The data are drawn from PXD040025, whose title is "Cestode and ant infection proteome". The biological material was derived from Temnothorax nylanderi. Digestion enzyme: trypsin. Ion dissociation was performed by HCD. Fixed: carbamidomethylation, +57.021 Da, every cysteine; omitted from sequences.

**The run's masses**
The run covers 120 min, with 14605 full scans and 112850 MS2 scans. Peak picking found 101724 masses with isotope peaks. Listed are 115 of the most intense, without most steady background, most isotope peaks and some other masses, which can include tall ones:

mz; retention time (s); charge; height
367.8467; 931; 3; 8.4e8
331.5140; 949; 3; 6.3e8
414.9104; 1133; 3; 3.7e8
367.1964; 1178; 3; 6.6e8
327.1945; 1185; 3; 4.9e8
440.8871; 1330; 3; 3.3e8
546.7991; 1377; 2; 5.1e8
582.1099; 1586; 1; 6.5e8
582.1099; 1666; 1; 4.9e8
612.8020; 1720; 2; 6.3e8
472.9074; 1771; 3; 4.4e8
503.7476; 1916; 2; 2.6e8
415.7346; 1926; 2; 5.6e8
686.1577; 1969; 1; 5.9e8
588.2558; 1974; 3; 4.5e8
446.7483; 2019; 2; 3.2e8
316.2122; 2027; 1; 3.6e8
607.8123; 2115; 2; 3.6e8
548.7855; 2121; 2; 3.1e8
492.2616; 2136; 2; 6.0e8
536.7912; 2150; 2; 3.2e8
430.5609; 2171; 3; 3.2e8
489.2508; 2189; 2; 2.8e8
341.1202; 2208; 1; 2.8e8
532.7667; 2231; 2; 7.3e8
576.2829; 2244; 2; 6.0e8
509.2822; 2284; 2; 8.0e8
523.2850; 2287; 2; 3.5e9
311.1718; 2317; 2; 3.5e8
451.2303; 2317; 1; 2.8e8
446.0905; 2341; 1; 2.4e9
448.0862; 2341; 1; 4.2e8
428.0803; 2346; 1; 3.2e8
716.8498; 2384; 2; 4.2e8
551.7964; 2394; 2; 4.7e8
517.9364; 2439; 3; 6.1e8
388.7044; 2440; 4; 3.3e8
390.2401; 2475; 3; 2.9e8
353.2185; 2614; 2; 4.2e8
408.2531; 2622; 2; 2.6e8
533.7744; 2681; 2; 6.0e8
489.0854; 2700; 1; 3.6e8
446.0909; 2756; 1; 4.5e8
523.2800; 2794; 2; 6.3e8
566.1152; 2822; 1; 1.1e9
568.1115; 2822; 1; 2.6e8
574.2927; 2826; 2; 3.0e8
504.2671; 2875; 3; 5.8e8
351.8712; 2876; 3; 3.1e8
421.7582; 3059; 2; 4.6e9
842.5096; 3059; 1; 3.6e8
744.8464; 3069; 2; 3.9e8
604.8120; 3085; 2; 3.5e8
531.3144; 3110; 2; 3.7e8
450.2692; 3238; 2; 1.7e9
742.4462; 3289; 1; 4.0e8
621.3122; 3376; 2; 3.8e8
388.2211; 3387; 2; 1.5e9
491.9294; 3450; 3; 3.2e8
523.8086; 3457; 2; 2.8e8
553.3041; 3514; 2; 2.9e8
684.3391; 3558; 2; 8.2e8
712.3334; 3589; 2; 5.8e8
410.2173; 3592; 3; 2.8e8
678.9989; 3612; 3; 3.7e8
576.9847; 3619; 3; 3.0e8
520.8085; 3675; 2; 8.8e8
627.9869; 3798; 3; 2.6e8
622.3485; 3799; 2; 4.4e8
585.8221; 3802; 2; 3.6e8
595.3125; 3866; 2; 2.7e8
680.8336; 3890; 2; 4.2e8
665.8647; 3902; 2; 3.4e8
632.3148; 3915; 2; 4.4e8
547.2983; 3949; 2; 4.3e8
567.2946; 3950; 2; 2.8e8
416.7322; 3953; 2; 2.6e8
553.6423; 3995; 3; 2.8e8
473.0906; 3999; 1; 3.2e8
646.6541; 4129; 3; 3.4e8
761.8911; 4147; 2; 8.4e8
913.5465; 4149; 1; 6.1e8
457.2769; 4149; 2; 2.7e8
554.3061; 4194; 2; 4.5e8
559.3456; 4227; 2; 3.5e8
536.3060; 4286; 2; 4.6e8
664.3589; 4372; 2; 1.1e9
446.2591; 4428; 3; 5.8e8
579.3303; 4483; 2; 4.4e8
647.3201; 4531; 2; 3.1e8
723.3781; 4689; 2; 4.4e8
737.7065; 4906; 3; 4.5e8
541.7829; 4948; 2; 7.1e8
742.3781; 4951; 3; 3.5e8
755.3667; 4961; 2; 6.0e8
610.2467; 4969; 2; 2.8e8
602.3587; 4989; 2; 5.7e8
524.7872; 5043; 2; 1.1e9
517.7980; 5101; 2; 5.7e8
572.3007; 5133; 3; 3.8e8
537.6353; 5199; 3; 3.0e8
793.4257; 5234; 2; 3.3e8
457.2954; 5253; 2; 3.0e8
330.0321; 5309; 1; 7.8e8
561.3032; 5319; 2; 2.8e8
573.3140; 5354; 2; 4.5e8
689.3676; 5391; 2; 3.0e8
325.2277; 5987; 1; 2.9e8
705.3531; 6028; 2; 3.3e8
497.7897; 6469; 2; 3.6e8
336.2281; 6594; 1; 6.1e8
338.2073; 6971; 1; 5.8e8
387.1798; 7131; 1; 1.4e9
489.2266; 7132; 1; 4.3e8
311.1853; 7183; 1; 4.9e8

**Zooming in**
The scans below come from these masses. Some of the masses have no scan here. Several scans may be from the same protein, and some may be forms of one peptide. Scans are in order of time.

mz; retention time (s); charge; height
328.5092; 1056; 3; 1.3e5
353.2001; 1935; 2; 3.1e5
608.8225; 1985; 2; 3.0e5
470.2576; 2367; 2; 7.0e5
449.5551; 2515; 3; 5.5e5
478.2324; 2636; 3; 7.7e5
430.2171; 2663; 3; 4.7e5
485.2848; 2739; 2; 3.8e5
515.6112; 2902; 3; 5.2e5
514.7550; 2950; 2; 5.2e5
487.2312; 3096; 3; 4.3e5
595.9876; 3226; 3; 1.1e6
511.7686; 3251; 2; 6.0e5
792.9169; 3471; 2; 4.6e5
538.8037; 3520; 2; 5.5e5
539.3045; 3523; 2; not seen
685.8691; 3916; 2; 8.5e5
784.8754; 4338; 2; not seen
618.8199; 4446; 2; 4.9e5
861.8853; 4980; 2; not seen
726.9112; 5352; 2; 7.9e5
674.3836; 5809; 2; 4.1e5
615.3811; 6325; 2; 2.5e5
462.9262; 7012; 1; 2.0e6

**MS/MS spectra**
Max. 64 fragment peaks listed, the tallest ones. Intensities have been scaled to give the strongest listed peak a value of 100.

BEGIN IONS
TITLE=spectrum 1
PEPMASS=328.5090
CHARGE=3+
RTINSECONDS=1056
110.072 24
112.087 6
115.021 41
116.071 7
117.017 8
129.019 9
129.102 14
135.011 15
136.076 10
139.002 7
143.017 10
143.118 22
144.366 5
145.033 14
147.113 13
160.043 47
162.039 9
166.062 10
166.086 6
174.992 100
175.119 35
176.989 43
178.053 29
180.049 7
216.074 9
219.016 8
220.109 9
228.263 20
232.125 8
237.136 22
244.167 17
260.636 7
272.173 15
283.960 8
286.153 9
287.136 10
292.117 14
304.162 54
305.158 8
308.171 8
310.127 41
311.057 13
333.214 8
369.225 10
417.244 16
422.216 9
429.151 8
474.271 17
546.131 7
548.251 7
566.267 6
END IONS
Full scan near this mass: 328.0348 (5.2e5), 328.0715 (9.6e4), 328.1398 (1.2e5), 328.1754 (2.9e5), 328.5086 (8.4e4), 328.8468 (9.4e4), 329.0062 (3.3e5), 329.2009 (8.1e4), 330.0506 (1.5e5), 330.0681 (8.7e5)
Possible sequences:
1. VHAGGSGLER via the M+1 peak: confident
Protein: Filamin-A isoform X6 (LOC112459901, A0A6J1QE50, Temnothorax curvispinosus)
Ions assigned: 110.072 is immonium H; 112.087 is immonium R-NH3; 175.119 is y1; 237.136 is b2; 286.153 is y2-H2O; 287.136 is y2-NH3; 304.162 is y2; 308.171 is b3; 417.244 is y3; 422.216 is b5; 474.271 is y4; 548.251 is b7-H2O; 566.267 is b7

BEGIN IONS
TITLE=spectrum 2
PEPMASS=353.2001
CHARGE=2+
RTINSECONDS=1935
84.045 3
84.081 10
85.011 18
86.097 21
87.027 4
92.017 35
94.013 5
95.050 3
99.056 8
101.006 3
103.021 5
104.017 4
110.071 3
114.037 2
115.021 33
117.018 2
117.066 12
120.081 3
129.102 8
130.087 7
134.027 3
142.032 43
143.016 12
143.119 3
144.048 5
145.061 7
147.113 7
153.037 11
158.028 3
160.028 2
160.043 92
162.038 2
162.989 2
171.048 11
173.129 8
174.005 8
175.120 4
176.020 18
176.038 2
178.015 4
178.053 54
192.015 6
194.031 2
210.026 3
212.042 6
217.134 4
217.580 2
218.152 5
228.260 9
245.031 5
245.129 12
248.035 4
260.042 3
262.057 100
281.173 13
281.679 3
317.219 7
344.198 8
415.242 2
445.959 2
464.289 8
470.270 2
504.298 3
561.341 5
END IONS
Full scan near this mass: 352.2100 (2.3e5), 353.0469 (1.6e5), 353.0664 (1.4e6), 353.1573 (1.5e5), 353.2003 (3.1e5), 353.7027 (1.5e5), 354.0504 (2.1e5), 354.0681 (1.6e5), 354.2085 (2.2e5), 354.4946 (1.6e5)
Possible sequences:
1. GSPFVAK: likely
Protein: Filamin-A isoform X6 (LOC112459901, A0A6J1QE50, Temnothorax curvispinosus), if the peptide is right
Ions assigned: 84.081 is immonium K-NH3; 117.066 is a2; 120.081 is immonium F; 129.102 is y1-H2O; 130.087 is y1-NH3; 145.061 is b2; 147.113 is y1; 218.152 is y2; 281.173 is y5++; 317.219 is y3; 344.198 is p-H2O++; 464.289 is y4; 561.341 is y5

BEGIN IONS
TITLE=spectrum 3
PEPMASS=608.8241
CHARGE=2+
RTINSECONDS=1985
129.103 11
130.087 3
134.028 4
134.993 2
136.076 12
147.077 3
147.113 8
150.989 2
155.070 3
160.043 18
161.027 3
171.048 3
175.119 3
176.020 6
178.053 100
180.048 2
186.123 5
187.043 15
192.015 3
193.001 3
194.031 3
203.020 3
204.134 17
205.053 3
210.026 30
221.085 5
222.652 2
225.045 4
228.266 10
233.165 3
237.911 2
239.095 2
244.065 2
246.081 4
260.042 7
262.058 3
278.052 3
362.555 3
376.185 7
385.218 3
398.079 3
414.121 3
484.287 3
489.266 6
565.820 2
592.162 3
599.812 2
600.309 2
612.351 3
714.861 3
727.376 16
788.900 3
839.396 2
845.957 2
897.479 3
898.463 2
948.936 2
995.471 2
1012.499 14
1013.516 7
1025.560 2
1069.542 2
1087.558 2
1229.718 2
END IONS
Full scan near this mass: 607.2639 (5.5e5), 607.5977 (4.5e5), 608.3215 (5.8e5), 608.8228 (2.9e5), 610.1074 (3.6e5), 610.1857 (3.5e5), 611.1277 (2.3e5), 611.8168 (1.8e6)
Possible sequences:
1. RVEVQDLGDGK via the M+1 peak: confident
Protein: Filamin-A isoform X6 (LOC112459901, A0A6J1QE50, Temnothorax curvispinosus)
Ions assigned: 129.103 is y1-H2O; 130.087 is y1-NH3; 147.113 is y1; 186.123 is y2-H2O; 204.134 is y2; 376.185 is y4; 385.218 is b3; 484.287 is b4; 489.266 is y5; 599.812 is p-NH3++; 600.309 is p-NH3++ isotope; 612.351 is b5; 727.376 is b6; 897.479 is b8; 995.471 is b9-NH3; 1012.499 is b9; 1069.542 is b10

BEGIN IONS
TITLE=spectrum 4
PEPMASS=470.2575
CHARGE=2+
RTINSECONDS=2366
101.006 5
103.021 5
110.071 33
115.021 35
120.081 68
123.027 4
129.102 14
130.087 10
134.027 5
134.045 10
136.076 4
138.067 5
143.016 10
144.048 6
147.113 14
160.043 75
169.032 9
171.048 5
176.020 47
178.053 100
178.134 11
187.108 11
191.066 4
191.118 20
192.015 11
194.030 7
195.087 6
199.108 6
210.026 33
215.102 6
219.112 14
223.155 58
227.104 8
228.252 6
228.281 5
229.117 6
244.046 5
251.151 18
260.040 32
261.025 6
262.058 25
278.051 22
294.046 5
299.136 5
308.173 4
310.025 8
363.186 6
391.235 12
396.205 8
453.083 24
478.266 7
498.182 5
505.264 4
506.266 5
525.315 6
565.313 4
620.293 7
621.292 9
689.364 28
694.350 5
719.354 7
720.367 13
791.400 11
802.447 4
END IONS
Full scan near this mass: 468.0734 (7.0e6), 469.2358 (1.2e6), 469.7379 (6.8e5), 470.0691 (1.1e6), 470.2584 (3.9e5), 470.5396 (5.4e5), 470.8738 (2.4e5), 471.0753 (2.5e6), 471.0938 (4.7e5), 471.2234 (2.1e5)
Possible sequences:
1. HIPNSPFK: likely
Protein: Filamin-A isoform X6 (LOC112459901, A0A6J1QE50, Temnothorax curvispinosus), if the peptide is right
Ions assigned: 110.071 is immonium H; 120.081 is immonium F; 129.102 is y1-H2O; 130.087 is y1-NH3; 147.113 is y1; 223.155 is a2; 251.151 is b2; 299.136 is int PNS; 391.235 is y3; 478.266 is y4; 689.364 is y6; 802.447 is y7
Probable second peptide in the scan: FAVDAATDK, 2+, precursor 469.24. Ions: 219.112 is b2; 363.186 is y3; 505.264 is y5; 620.293 is y6; 719.354 is y7

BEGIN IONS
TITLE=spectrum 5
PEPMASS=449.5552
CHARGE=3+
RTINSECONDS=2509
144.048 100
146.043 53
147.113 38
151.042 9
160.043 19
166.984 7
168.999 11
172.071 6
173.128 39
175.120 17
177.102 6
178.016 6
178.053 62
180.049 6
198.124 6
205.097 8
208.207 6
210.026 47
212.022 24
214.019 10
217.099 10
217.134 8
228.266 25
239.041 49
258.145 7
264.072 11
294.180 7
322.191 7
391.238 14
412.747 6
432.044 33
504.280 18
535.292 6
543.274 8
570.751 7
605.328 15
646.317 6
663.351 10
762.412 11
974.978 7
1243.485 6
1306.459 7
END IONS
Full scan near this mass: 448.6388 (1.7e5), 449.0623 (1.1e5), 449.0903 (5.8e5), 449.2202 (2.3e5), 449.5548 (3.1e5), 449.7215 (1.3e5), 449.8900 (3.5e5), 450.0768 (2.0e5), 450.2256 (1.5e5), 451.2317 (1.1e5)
Possible sequences:
1. FNGEHVQGSPFK: probable
Protein: Filamin-A isoform X6 (LOC112459901, A0A6J1QE50, Temnothorax curvispinosus)
Ions assigned: 147.113 is y1; 294.180 is y2; 391.238 is y3; 535.292 is y5; 543.274 is y10++; 646.317 is y6-NH3; 663.351 is y6; 762.412 is y7

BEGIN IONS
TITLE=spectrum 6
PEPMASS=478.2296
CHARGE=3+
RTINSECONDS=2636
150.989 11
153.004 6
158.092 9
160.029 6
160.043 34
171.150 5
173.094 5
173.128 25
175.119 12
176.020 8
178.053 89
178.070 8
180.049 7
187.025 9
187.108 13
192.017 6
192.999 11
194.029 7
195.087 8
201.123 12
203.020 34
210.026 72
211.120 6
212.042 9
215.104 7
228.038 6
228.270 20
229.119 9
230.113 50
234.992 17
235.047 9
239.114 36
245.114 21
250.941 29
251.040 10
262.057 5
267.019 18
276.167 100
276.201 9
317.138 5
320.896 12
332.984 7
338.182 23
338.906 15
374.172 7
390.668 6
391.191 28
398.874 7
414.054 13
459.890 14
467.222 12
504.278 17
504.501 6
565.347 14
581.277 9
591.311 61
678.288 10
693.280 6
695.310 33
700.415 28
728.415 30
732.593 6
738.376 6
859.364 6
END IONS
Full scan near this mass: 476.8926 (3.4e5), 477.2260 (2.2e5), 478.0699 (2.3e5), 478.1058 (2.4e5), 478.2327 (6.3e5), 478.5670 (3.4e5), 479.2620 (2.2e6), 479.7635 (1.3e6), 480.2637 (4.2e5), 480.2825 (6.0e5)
Possible sequences:
1. THVENNFSIDTR: probable
Protein: Filamin-A isoform X6 (LOC112459901, A0A6J1QE50, Temnothorax curvispinosus)
Ions assigned: 158.092 is y1-NH3; 175.119 is y1; 211.120 is a2; 239.114 is b2; 276.167 is y2; 338.182 is b3; 374.172 is y3-NH3; 391.191 is y3; 467.222 is b4; 504.278 is y4; 591.311 is y5; 678.288 is b6-NH3; 695.310 is b6; 738.376 is y6

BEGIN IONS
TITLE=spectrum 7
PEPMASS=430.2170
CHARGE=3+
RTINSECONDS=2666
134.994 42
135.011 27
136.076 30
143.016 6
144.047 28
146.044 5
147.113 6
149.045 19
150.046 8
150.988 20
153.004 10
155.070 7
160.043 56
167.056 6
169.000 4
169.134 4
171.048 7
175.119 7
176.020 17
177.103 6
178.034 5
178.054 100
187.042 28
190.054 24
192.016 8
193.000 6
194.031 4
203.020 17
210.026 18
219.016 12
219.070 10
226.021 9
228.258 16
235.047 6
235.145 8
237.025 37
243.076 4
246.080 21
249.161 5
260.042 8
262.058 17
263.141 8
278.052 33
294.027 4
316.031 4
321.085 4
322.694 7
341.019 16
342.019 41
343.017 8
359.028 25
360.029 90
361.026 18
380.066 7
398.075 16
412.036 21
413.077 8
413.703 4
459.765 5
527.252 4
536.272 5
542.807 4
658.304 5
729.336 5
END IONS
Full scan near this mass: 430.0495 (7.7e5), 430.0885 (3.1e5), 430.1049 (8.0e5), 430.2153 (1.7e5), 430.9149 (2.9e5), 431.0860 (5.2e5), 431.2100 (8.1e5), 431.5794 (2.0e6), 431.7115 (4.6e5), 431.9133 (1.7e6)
Possible sequences:
1. VYISPAMGDAHK: probable
Protein: Filamin-A isoform X6 (LOC112459901, A0A6J1QE50, Temnothorax curvispinosus)
Ions assigned: 136.076 is immonium Y; 147.113 is y1; 235.145 is a2; 263.141 is b2; 413.703 is y8++; 527.252 is y5; 658.304 is y6; 729.336 is y7

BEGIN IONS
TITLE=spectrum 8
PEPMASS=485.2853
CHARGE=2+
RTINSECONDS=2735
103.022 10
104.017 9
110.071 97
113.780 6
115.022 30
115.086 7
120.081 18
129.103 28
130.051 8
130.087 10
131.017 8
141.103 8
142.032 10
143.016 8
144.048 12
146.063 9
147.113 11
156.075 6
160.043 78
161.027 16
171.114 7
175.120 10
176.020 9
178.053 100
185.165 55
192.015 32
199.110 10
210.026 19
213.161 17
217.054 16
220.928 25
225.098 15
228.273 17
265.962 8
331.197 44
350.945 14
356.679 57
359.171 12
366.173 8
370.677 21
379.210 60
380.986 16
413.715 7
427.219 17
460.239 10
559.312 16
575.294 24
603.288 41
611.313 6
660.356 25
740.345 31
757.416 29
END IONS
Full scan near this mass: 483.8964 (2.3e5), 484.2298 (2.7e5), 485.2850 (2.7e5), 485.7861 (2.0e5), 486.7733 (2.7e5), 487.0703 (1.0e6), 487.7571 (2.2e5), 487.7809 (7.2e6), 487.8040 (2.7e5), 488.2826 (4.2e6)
Possible sequences:
1. VLPTVEPSK: confident
Protein: Filamin-A isoform X6 (LOC112459901, A0A6J1QE50, Temnothorax curvispinosus)
Ions assigned: 129.103 is y1-H2O; 130.087 is y1-NH3; 147.113 is y1; 185.165 is a2; 213.161 is b2; 331.197 is y3; 379.210 is y7++; 427.219 is int PTVE; 460.239 is y4; 559.312 is y5; 660.356 is y6; 757.416 is y7

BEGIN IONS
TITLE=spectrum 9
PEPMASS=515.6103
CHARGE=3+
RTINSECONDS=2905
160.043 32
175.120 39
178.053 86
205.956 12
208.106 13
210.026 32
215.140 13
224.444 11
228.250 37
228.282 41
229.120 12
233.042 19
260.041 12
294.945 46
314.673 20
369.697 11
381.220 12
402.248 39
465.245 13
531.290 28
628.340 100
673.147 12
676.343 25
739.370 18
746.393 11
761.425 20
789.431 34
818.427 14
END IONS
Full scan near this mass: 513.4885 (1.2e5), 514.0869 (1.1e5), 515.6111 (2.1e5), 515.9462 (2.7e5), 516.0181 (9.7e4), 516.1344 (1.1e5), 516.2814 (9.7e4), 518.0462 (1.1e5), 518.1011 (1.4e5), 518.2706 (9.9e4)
Possible sequences:
1. VEVHGPGIQPEGVAR: confident
Protein: Filamin-A isoform X6 (LOC112459901, A0A6J1QE50, Temnothorax curvispinosus)
Ions assigned: 175.120 is y1; 229.120 is b2; 314.673 is y6++; 369.697 is y7-H2O++; 402.248 is y4; 465.245 is b4; 531.290 is y5; 628.340 is y6; 676.343 is b7; 739.370 is y7-NH3; 789.431 is b8

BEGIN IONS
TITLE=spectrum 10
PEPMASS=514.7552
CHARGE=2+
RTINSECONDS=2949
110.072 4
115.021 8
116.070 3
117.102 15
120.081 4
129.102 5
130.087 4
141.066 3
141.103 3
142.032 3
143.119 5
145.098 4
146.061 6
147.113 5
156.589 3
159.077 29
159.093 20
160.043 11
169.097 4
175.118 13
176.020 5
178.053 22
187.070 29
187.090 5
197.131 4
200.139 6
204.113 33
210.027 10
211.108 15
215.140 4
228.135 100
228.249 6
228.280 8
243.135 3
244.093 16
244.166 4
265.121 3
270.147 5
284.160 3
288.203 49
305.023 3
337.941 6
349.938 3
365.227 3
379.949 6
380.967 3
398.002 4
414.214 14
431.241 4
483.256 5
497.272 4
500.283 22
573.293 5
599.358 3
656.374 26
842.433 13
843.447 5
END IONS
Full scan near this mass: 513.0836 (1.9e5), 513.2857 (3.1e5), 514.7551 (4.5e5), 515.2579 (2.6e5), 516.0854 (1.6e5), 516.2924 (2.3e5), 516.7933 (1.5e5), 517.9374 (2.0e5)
Possible sequences:
1. DAGEGVPDIR: confident
Protein: Filamin-A isoform X6 (LOC112459901, A0A6J1QE50, Temnothorax curvispinosus)
Ions assigned: 159.077 is a2; 175.118 is y1; 187.070 is b2; 244.093 is b3; 288.203 is y2; 483.256 is y4-NH3; 500.283 is y4; 599.358 is y5; 656.374 is y6; 842.433 is y8

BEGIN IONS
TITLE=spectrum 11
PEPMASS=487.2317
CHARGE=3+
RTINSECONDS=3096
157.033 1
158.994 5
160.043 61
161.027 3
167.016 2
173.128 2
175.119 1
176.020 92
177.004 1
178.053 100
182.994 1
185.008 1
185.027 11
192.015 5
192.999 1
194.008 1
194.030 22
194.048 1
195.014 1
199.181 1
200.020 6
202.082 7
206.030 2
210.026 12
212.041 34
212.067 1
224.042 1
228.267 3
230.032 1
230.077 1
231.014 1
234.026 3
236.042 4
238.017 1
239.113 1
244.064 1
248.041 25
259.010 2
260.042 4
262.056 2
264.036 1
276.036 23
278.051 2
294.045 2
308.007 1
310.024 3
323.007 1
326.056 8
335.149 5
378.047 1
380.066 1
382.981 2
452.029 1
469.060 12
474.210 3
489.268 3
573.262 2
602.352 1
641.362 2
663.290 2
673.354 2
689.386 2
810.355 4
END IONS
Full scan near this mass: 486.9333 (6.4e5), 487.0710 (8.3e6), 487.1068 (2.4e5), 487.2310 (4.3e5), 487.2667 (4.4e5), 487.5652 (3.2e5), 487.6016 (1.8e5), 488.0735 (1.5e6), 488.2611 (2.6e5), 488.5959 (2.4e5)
Possible sequences:
1. SNIPTHFNVDCR: probable
Protein: Filamin-A isoform X6 (LOC112459901, A0A6J1QE50, Temnothorax curvispinosus)
Ions assigned: 175.119 is y1; 202.082 is b2; 335.149 is y2; 474.210 is y7++; 573.262 is y9++; 663.290 is y5; 810.355 is y6

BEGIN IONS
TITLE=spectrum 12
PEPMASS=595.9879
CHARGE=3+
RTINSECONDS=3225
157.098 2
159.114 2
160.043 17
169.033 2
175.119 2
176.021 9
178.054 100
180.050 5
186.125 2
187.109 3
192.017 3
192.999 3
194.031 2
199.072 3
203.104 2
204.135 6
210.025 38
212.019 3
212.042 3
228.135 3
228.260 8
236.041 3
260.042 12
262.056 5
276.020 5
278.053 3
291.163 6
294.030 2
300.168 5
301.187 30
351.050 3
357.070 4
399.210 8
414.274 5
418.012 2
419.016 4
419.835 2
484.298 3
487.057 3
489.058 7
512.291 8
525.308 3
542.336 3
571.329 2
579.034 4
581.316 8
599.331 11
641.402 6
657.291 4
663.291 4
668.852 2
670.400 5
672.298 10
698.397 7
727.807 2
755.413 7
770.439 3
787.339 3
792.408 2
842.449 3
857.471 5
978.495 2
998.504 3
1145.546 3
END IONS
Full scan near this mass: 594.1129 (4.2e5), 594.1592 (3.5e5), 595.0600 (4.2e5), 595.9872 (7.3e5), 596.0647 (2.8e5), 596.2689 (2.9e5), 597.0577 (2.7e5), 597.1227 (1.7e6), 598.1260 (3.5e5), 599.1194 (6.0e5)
Possible sequences:
1. RNQISVGSSSEVQLPGK: confident
Protein: Filamin-A isoform X6 (LOC112459901, A0A6J1QE50, Temnothorax curvispinosus)
Ions assigned: 186.125 is y2-H2O; 187.109 is y2-NH3; 204.135 is y2; 291.163 is b5-H2O++; 300.168 is b5++; 301.187 is y3; 399.210 is b3; 414.274 is y4; 484.298 is a4; 512.291 is b4; 525.308 is y5-NH3; 542.336 is y5; 571.329 is a5; 581.316 is b5-H2O; 599.331 is b5; 641.402 is y6; 670.400 is a6; 698.397 is b6; 755.413 is b7; 770.439 is y7; 842.449 is b8; 857.471 is y8; 998.504 is b10-H2O; 1145.546 is b11

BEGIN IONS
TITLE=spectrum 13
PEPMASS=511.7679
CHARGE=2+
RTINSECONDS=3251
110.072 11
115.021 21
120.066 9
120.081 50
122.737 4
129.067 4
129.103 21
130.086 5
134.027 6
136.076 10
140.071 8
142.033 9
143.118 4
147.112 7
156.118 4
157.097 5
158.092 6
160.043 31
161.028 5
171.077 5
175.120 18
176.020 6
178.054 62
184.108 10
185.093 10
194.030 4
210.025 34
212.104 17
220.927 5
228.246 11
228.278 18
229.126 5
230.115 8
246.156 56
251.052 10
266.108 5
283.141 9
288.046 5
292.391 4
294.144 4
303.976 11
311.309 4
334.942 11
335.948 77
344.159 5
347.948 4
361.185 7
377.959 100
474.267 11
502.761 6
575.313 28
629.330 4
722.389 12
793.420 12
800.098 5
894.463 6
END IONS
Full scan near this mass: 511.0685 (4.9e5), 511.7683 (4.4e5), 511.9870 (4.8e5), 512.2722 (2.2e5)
Possible sequences:
1. QTAFTIDAR: confident
Protein: Filamin-A isoform X6 (LOC112459901, A0A6J1QE50, Temnothorax curvispinosus)
Ions assigned: 120.081 is immonium F; 158.092 is y1-NH3; 175.120 is y1; 212.104 is b2-H2O; 229.126 is y2-NH3; 230.115 is b2; 246.156 is y2; 283.141 is b3-H2O; 344.159 is y3-NH3; 361.185 is y3; 474.267 is y4; 502.761 is p-H2O++; 575.313 is y5; 722.389 is y6; 793.420 is y7; 894.463 is y8

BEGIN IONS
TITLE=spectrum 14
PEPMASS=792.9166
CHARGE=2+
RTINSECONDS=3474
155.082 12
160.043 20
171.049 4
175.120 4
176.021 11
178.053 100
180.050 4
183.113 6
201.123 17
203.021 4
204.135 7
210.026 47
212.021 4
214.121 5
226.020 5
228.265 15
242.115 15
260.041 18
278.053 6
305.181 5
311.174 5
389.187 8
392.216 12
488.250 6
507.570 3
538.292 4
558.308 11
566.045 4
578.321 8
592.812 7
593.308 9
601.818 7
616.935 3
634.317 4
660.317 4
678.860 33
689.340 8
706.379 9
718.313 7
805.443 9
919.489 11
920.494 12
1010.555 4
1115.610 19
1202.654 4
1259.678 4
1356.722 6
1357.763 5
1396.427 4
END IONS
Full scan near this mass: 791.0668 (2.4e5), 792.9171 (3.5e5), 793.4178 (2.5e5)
Possible sequences:
1. EVPGSPVNVQSVSTGK: confident
Protein: Filamin-A isoform X6 (LOC112459901, A0A6J1QE50, Temnothorax curvispinosus)
Ions assigned: 201.123 is a2; 204.135 is y2; 242.115 is int PGS; 305.181 is y3; 311.174 is int PVN; 392.216 is y4; 558.308 is y11++; 578.321 is y6; 592.812 is y12-H2O++; 593.308 is y12-NH3++; 601.818 is y12++; 678.860 is y14++; 689.340 is y7-NH3; 706.379 is y7; 805.443 is y8; 919.489 is y9; 920.494 is y9 isotope; 1115.610 is y11; 1202.654 is y12; 1259.678 is y13; 1356.722 is y14

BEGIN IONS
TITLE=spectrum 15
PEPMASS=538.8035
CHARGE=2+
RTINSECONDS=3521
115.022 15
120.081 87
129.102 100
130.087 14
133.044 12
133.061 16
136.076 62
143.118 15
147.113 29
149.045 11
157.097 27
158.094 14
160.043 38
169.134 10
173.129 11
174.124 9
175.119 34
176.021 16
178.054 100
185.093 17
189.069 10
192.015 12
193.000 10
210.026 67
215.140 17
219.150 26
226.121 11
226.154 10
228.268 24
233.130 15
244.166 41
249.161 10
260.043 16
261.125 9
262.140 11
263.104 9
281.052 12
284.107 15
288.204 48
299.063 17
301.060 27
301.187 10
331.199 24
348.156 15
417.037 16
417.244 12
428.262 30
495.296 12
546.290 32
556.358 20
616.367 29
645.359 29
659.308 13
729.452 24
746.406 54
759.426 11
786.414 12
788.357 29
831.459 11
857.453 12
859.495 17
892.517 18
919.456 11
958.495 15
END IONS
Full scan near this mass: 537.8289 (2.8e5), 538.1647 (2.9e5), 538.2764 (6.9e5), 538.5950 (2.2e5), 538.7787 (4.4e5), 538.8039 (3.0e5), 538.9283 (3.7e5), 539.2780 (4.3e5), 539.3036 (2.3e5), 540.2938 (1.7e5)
Possible sequences:
1. SPYIATISPK: confident
Protein: Filamin-A isoform X6 (LOC112459901, A0A6J1QE50, Temnothorax curvispinosus)
Ions assigned: 129.102 is y1-H2O; 130.087 is y1-NH3; 136.076 is immonium Y; 147.113 is y1; 157.097 is a2; 185.093 is b2; 226.154 is y2-H2O; 244.166 is y2; 331.199 is y3; 348.156 is b3; 546.290 is int PYIAT; 616.367 is y6; 729.452 is y7; 746.406 is b7; 892.517 is y8
Probable second peptide in the scan: VFFDM(+15.99)TADDKPVGR, 3+, precursor 538.59. Ions: 175.119 is y1; 428.262 is y4; 556.358 is y5; 786.414 is y7; 857.453 is y8; 958.495 is y9

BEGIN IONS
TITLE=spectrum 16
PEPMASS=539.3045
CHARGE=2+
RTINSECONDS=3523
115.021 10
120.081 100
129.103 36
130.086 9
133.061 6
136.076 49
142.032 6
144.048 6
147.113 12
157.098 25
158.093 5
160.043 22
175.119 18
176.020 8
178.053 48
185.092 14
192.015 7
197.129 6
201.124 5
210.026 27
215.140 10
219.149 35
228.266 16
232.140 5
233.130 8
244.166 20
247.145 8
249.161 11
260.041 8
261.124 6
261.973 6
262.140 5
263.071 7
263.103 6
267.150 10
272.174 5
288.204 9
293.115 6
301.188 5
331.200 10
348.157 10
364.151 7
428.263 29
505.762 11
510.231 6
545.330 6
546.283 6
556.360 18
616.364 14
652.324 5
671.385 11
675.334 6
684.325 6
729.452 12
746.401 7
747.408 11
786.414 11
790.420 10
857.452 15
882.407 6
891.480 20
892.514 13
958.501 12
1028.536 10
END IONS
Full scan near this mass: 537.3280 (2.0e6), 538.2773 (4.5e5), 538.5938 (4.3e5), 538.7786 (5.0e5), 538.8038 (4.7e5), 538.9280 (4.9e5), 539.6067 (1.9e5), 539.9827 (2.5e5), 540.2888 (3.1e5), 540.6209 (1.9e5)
Possible sequences:
1. SPYIATISPK via the M+1 peak: confident
Protein: Filamin-A isoform X6 (LOC112459901, A0A6J1QE50, Temnothorax curvispinosus)
Ions assigned: 129.103 is y1-H2O; 130.086 is y1-NH3; 136.076 is immonium Y; 147.113 is y1; 157.098 is a2; 185.092 is b2; 244.166 is y2; 331.200 is y3; 348.157 is b3; 545.330 is y5; 616.364 is y6; 729.452 is y7; 892.514 is y8

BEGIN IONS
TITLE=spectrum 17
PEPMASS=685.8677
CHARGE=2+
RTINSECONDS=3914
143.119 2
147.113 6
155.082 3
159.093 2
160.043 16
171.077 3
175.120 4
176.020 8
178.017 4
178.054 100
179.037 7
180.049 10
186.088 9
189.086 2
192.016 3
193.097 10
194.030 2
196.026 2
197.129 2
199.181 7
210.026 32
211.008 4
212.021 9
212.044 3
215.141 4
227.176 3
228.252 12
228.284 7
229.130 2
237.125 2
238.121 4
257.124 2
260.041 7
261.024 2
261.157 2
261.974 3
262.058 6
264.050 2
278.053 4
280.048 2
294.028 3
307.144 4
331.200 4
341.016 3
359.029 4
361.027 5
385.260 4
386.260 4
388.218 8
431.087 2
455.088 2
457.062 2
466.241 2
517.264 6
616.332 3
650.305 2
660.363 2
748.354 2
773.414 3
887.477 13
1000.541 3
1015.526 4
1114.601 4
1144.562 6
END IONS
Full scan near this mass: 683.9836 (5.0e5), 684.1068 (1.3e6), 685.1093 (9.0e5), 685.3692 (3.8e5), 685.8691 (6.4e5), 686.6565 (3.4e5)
Possible sequences:
1. GAGAGGLSLAVEGPSK: probable
Protein: Filamin-A isoform X6 (LOC112459901, A0A6J1QE50, Temnothorax curvispinosus)
Ions assigned: 147.113 is y1; 186.088 is b3; 229.130 is a4; 257.124 is b4; 331.200 is y3; 388.218 is y4; 466.241 is b7-H2O; 517.264 is y5; 616.332 is y6; 887.477 is y9; 1114.601 is y12

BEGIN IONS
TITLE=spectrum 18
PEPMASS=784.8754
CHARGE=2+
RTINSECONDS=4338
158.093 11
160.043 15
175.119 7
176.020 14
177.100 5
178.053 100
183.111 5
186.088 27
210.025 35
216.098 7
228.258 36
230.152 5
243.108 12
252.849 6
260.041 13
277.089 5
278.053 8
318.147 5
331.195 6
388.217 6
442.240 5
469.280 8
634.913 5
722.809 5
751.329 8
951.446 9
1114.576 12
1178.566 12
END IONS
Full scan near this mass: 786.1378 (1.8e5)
Possible sequences:
1. NAGFGGLSLSM(+15.99)EGPSK via the M+1 peak: probable
Protein: Filamin-A isoform X6 (LOC112459901, A0A6J1QE50, Temnothorax curvispinosus)
Ions assigned: 158.093 is a2; 186.088 is b2; 243.108 is b3; 331.195 is y3; 388.217 is y4; 751.329 is y7; 951.446 is y9; 1114.576 is y12-CH4SO; 1178.566 is y12

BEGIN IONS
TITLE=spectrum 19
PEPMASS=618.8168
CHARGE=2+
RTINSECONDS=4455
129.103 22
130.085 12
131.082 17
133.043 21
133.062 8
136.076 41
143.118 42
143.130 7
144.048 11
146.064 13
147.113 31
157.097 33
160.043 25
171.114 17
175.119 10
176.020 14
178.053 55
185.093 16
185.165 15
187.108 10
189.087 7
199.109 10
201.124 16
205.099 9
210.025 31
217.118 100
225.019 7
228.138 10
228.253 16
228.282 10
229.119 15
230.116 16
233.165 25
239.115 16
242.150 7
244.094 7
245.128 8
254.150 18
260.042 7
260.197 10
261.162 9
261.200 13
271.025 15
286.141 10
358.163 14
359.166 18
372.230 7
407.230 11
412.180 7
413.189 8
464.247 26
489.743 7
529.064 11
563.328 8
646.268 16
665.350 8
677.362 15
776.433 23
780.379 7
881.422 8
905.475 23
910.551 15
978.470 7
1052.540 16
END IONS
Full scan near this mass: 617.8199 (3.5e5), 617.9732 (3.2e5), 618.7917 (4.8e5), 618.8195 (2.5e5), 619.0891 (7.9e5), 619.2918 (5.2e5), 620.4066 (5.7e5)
Possible sequences:
1. SPFEVNVGPYK: confident
Protein: Filamin-A isoform X6 (LOC112459901, A0A6J1QE50, Temnothorax curvispinosus)
Ions assigned: 129.103 is y1-H2O; 130.085 is y1-NH3; 136.076 is immonium Y; 147.113 is y1; 157.097 is a2; 185.093 is b2; 254.150 is int VGP; 407.230 is y3; 464.247 is y4; 677.362 is y6; 776.433 is y7; 905.475 is y8; 1052.540 is y9

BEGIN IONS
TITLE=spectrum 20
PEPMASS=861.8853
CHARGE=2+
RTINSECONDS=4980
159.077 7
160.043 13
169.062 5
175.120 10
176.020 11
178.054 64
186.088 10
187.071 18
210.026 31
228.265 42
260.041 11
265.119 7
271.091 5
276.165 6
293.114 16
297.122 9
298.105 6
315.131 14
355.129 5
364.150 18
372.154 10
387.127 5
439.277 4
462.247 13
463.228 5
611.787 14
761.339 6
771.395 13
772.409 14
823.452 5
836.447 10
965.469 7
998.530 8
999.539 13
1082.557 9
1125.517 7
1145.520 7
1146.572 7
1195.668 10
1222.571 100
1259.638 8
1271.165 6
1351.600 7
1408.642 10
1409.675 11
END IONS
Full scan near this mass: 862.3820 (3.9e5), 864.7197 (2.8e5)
Possible sequences:
1. GEQGEPCEFNIWTR: confident
Protein: Filamin-A isoform X6 (LOC112459901, A0A6J1QE50, Temnothorax curvispinosus)
Ions assigned: 159.077 is a2; 169.062 is b2-H2O; 175.120 is y1; 186.088 is int QG; 187.071 is b2; 276.165 is y2; 297.122 is b3-H2O; 298.105 is b3-NH3; 315.131 is b3; 355.129 is b4-NH3; 372.154 is b4; 462.247 is y3; 611.787 is y9++; 836.447 is y6; 965.469 is y7; 1125.517 is y8; 1222.571 is y9; 1351.600 is y10; 1408.642 is y11

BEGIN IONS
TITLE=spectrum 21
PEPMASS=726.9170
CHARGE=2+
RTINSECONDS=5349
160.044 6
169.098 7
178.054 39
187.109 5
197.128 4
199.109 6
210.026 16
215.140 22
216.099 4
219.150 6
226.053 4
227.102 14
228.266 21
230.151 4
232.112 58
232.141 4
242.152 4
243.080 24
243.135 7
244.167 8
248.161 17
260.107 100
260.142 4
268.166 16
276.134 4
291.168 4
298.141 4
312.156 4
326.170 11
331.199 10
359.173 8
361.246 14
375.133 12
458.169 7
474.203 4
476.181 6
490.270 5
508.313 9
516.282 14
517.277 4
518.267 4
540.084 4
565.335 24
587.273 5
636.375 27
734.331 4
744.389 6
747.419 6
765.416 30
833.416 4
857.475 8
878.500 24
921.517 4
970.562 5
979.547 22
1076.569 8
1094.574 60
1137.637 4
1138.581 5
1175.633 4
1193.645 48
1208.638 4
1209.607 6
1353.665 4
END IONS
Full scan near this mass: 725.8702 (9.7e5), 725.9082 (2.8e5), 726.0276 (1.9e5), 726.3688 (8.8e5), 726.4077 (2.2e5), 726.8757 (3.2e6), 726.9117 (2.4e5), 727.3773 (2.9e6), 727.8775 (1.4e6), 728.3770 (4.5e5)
Possible sequences:
1. GVPEVIILDPQGSK via the M+1 peak: possible
Protein: Filamin-A isoform X6 (LOC112459901, A0A6J1QE50, Temnothorax curvispinosus), if the peptide is right
Ions assigned: 291.168 is y3; 516.282 is y5; 744.389 is y7; 857.475 is y8; 970.562 is y9

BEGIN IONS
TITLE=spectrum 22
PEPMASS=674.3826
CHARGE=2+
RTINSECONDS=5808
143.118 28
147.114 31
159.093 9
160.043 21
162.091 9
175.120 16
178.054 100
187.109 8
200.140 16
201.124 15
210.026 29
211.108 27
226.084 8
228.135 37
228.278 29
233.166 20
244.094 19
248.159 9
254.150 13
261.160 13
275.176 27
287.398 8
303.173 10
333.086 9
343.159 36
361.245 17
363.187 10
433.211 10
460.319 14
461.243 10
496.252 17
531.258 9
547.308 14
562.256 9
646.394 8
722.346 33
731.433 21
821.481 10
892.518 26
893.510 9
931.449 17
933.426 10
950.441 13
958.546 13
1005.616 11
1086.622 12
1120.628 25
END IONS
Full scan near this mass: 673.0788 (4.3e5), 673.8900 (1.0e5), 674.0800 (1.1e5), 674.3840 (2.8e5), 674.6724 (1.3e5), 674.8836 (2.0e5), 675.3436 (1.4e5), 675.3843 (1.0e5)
Possible sequences:
1. VQDIADFVVLTK: confident
Protein: Filamin-A isoform X6 (LOC112459901, A0A6J1QE50, Temnothorax curvispinosus)
Ions assigned: 147.114 is y1; 200.140 is a2; 211.108 is b2-NH3; 228.135 is b2; 248.159 is y2; 343.159 is b3; 361.245 is y3; 433.211 is int ADFV; 460.319 is y4; 461.243 is int DFVV; 821.481 is y7; 892.518 is y8; 1005.616 is y9; 1120.628 is y10

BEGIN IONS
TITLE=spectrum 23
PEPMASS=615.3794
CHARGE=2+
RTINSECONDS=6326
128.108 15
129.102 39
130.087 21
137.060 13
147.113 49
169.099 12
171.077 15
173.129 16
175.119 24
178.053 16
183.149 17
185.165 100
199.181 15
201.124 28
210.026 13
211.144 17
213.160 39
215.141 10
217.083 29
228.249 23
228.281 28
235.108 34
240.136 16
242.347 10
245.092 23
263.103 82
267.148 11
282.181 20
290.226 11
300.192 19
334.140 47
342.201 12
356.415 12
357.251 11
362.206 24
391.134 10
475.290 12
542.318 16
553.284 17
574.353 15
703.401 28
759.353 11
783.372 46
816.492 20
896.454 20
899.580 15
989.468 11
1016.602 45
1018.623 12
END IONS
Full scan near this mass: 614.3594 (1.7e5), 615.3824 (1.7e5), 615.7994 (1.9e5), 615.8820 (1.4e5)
Possible sequences:
1. LVSLIEVLSQK via the M+1 peak: confident
Protein: Filamin-A isoform X6 (LOC112459901, A0A6J1QE50, Temnothorax curvispinosus)
Ions assigned: 129.102 is y1-H2O; 130.087 is y1-NH3; 147.113 is y1; 185.165 is a2; 213.160 is b2; 282.181 is b3-H2O; 300.192 is b3; 342.201 is int IEV; 362.206 is y3; 475.290 is y4; 574.353 is y5; 703.401 is y6; 816.492 is y7; 1016.602 is y9

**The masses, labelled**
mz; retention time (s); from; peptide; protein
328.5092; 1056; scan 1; VHAGGSGLER via the M+1 peak; Filamin-A isoform X6 (A0A6J1QE50)
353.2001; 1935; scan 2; GSPFVAK (uncertain); Filamin-A isoform X6 (A0A6J1QE50), if the peptide is right
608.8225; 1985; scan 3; RVEVQDLGDGK via the M+1 peak; Filamin-A isoform X6 (A0A6J1QE50)
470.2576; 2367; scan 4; HIPNSPFK (uncertain); Filamin-A isoform X6 (A0A6J1QE50), if the peptide is right
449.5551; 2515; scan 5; FNGEHVQGSPFK; Filamin-A isoform X6 (A0A6J1QE50)
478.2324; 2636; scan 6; THVENNFSIDTR; Filamin-A isoform X6 (A0A6J1QE50)
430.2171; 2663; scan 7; VYISPAMGDAHK; Filamin-A isoform X6 (A0A6J1QE50)
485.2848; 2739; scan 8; VLPTVEPSK; Filamin-A isoform X6 (A0A6J1QE50)
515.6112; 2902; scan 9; VEVHGPGIQPEGVAR; Filamin-A isoform X6 (A0A6J1QE50)
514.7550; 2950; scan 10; DAGEGVPDIR; Filamin-A isoform X6 (A0A6J1QE50)
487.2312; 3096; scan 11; SNIPTHFNVDCR; Filamin-A isoform X6 (A0A6J1QE50)
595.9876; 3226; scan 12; RNQISVGSSSEVQLPGK; Filamin-A isoform X6 (A0A6J1QE50)
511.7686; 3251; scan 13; QTAFTIDAR; Filamin-A isoform X6 (A0A6J1QE50)
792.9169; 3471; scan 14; EVPGSPVNVQSVSTGK; Filamin-A isoform X6 (A0A6J1QE50)
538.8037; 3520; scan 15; SPYIATISPK; Filamin-A isoform X6 (A0A6J1QE50)
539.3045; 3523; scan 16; SPYIATISPK via the M+1 peak; Filamin-A isoform X6 (A0A6J1QE50)
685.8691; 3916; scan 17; GAGAGGLSLAVEGPSK; Filamin-A isoform X6 (A0A6J1QE50)
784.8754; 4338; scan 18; NAGFGGLSLSM(+15.99)EGPSK via the M+1 peak; Filamin-A isoform X6 (A0A6J1QE50)
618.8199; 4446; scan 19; SPFEVNVGPYK; Filamin-A isoform X6 (A0A6J1QE50)
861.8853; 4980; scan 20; GEQGEPCEFNIWTR; Filamin-A isoform X6 (A0A6J1QE50)
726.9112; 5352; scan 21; GVPEVIILDPQGSK via the M+1 peak (only a guess); Filamin-A isoform X6 (A0A6J1QE50), if the peptide is right
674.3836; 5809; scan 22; VQDIADFVVLTK; Filamin-A isoform X6 (A0A6J1QE50)
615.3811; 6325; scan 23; LVSLIEVLSQK via the M+1 peak; Filamin-A isoform X6 (A0A6J1QE50)
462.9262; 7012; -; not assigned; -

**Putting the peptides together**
- Scans 1, 3, 5, 6, 7, 8, 9, 10, 11, 12, 13, 14, 15, 16, 17, 18, 19, 20, 22 and 23: 19 peptides of Filamin-A isoform X6 (LOC112459901, A0A6J1QE50, Temnothorax curvispinosus). These scans cover residues 68-78, 486-507, 554-564, 645-654, 662-676, 772-783, 1059-1067, 1327-1335, 1380-1390, 1413-1428, 1736-1747, 1782-1797, 1849-1865, 1954-1981, 2135-2158 and 2217-2228 of its 2537 residues. Scans 2, 4 and 21 may belong here too.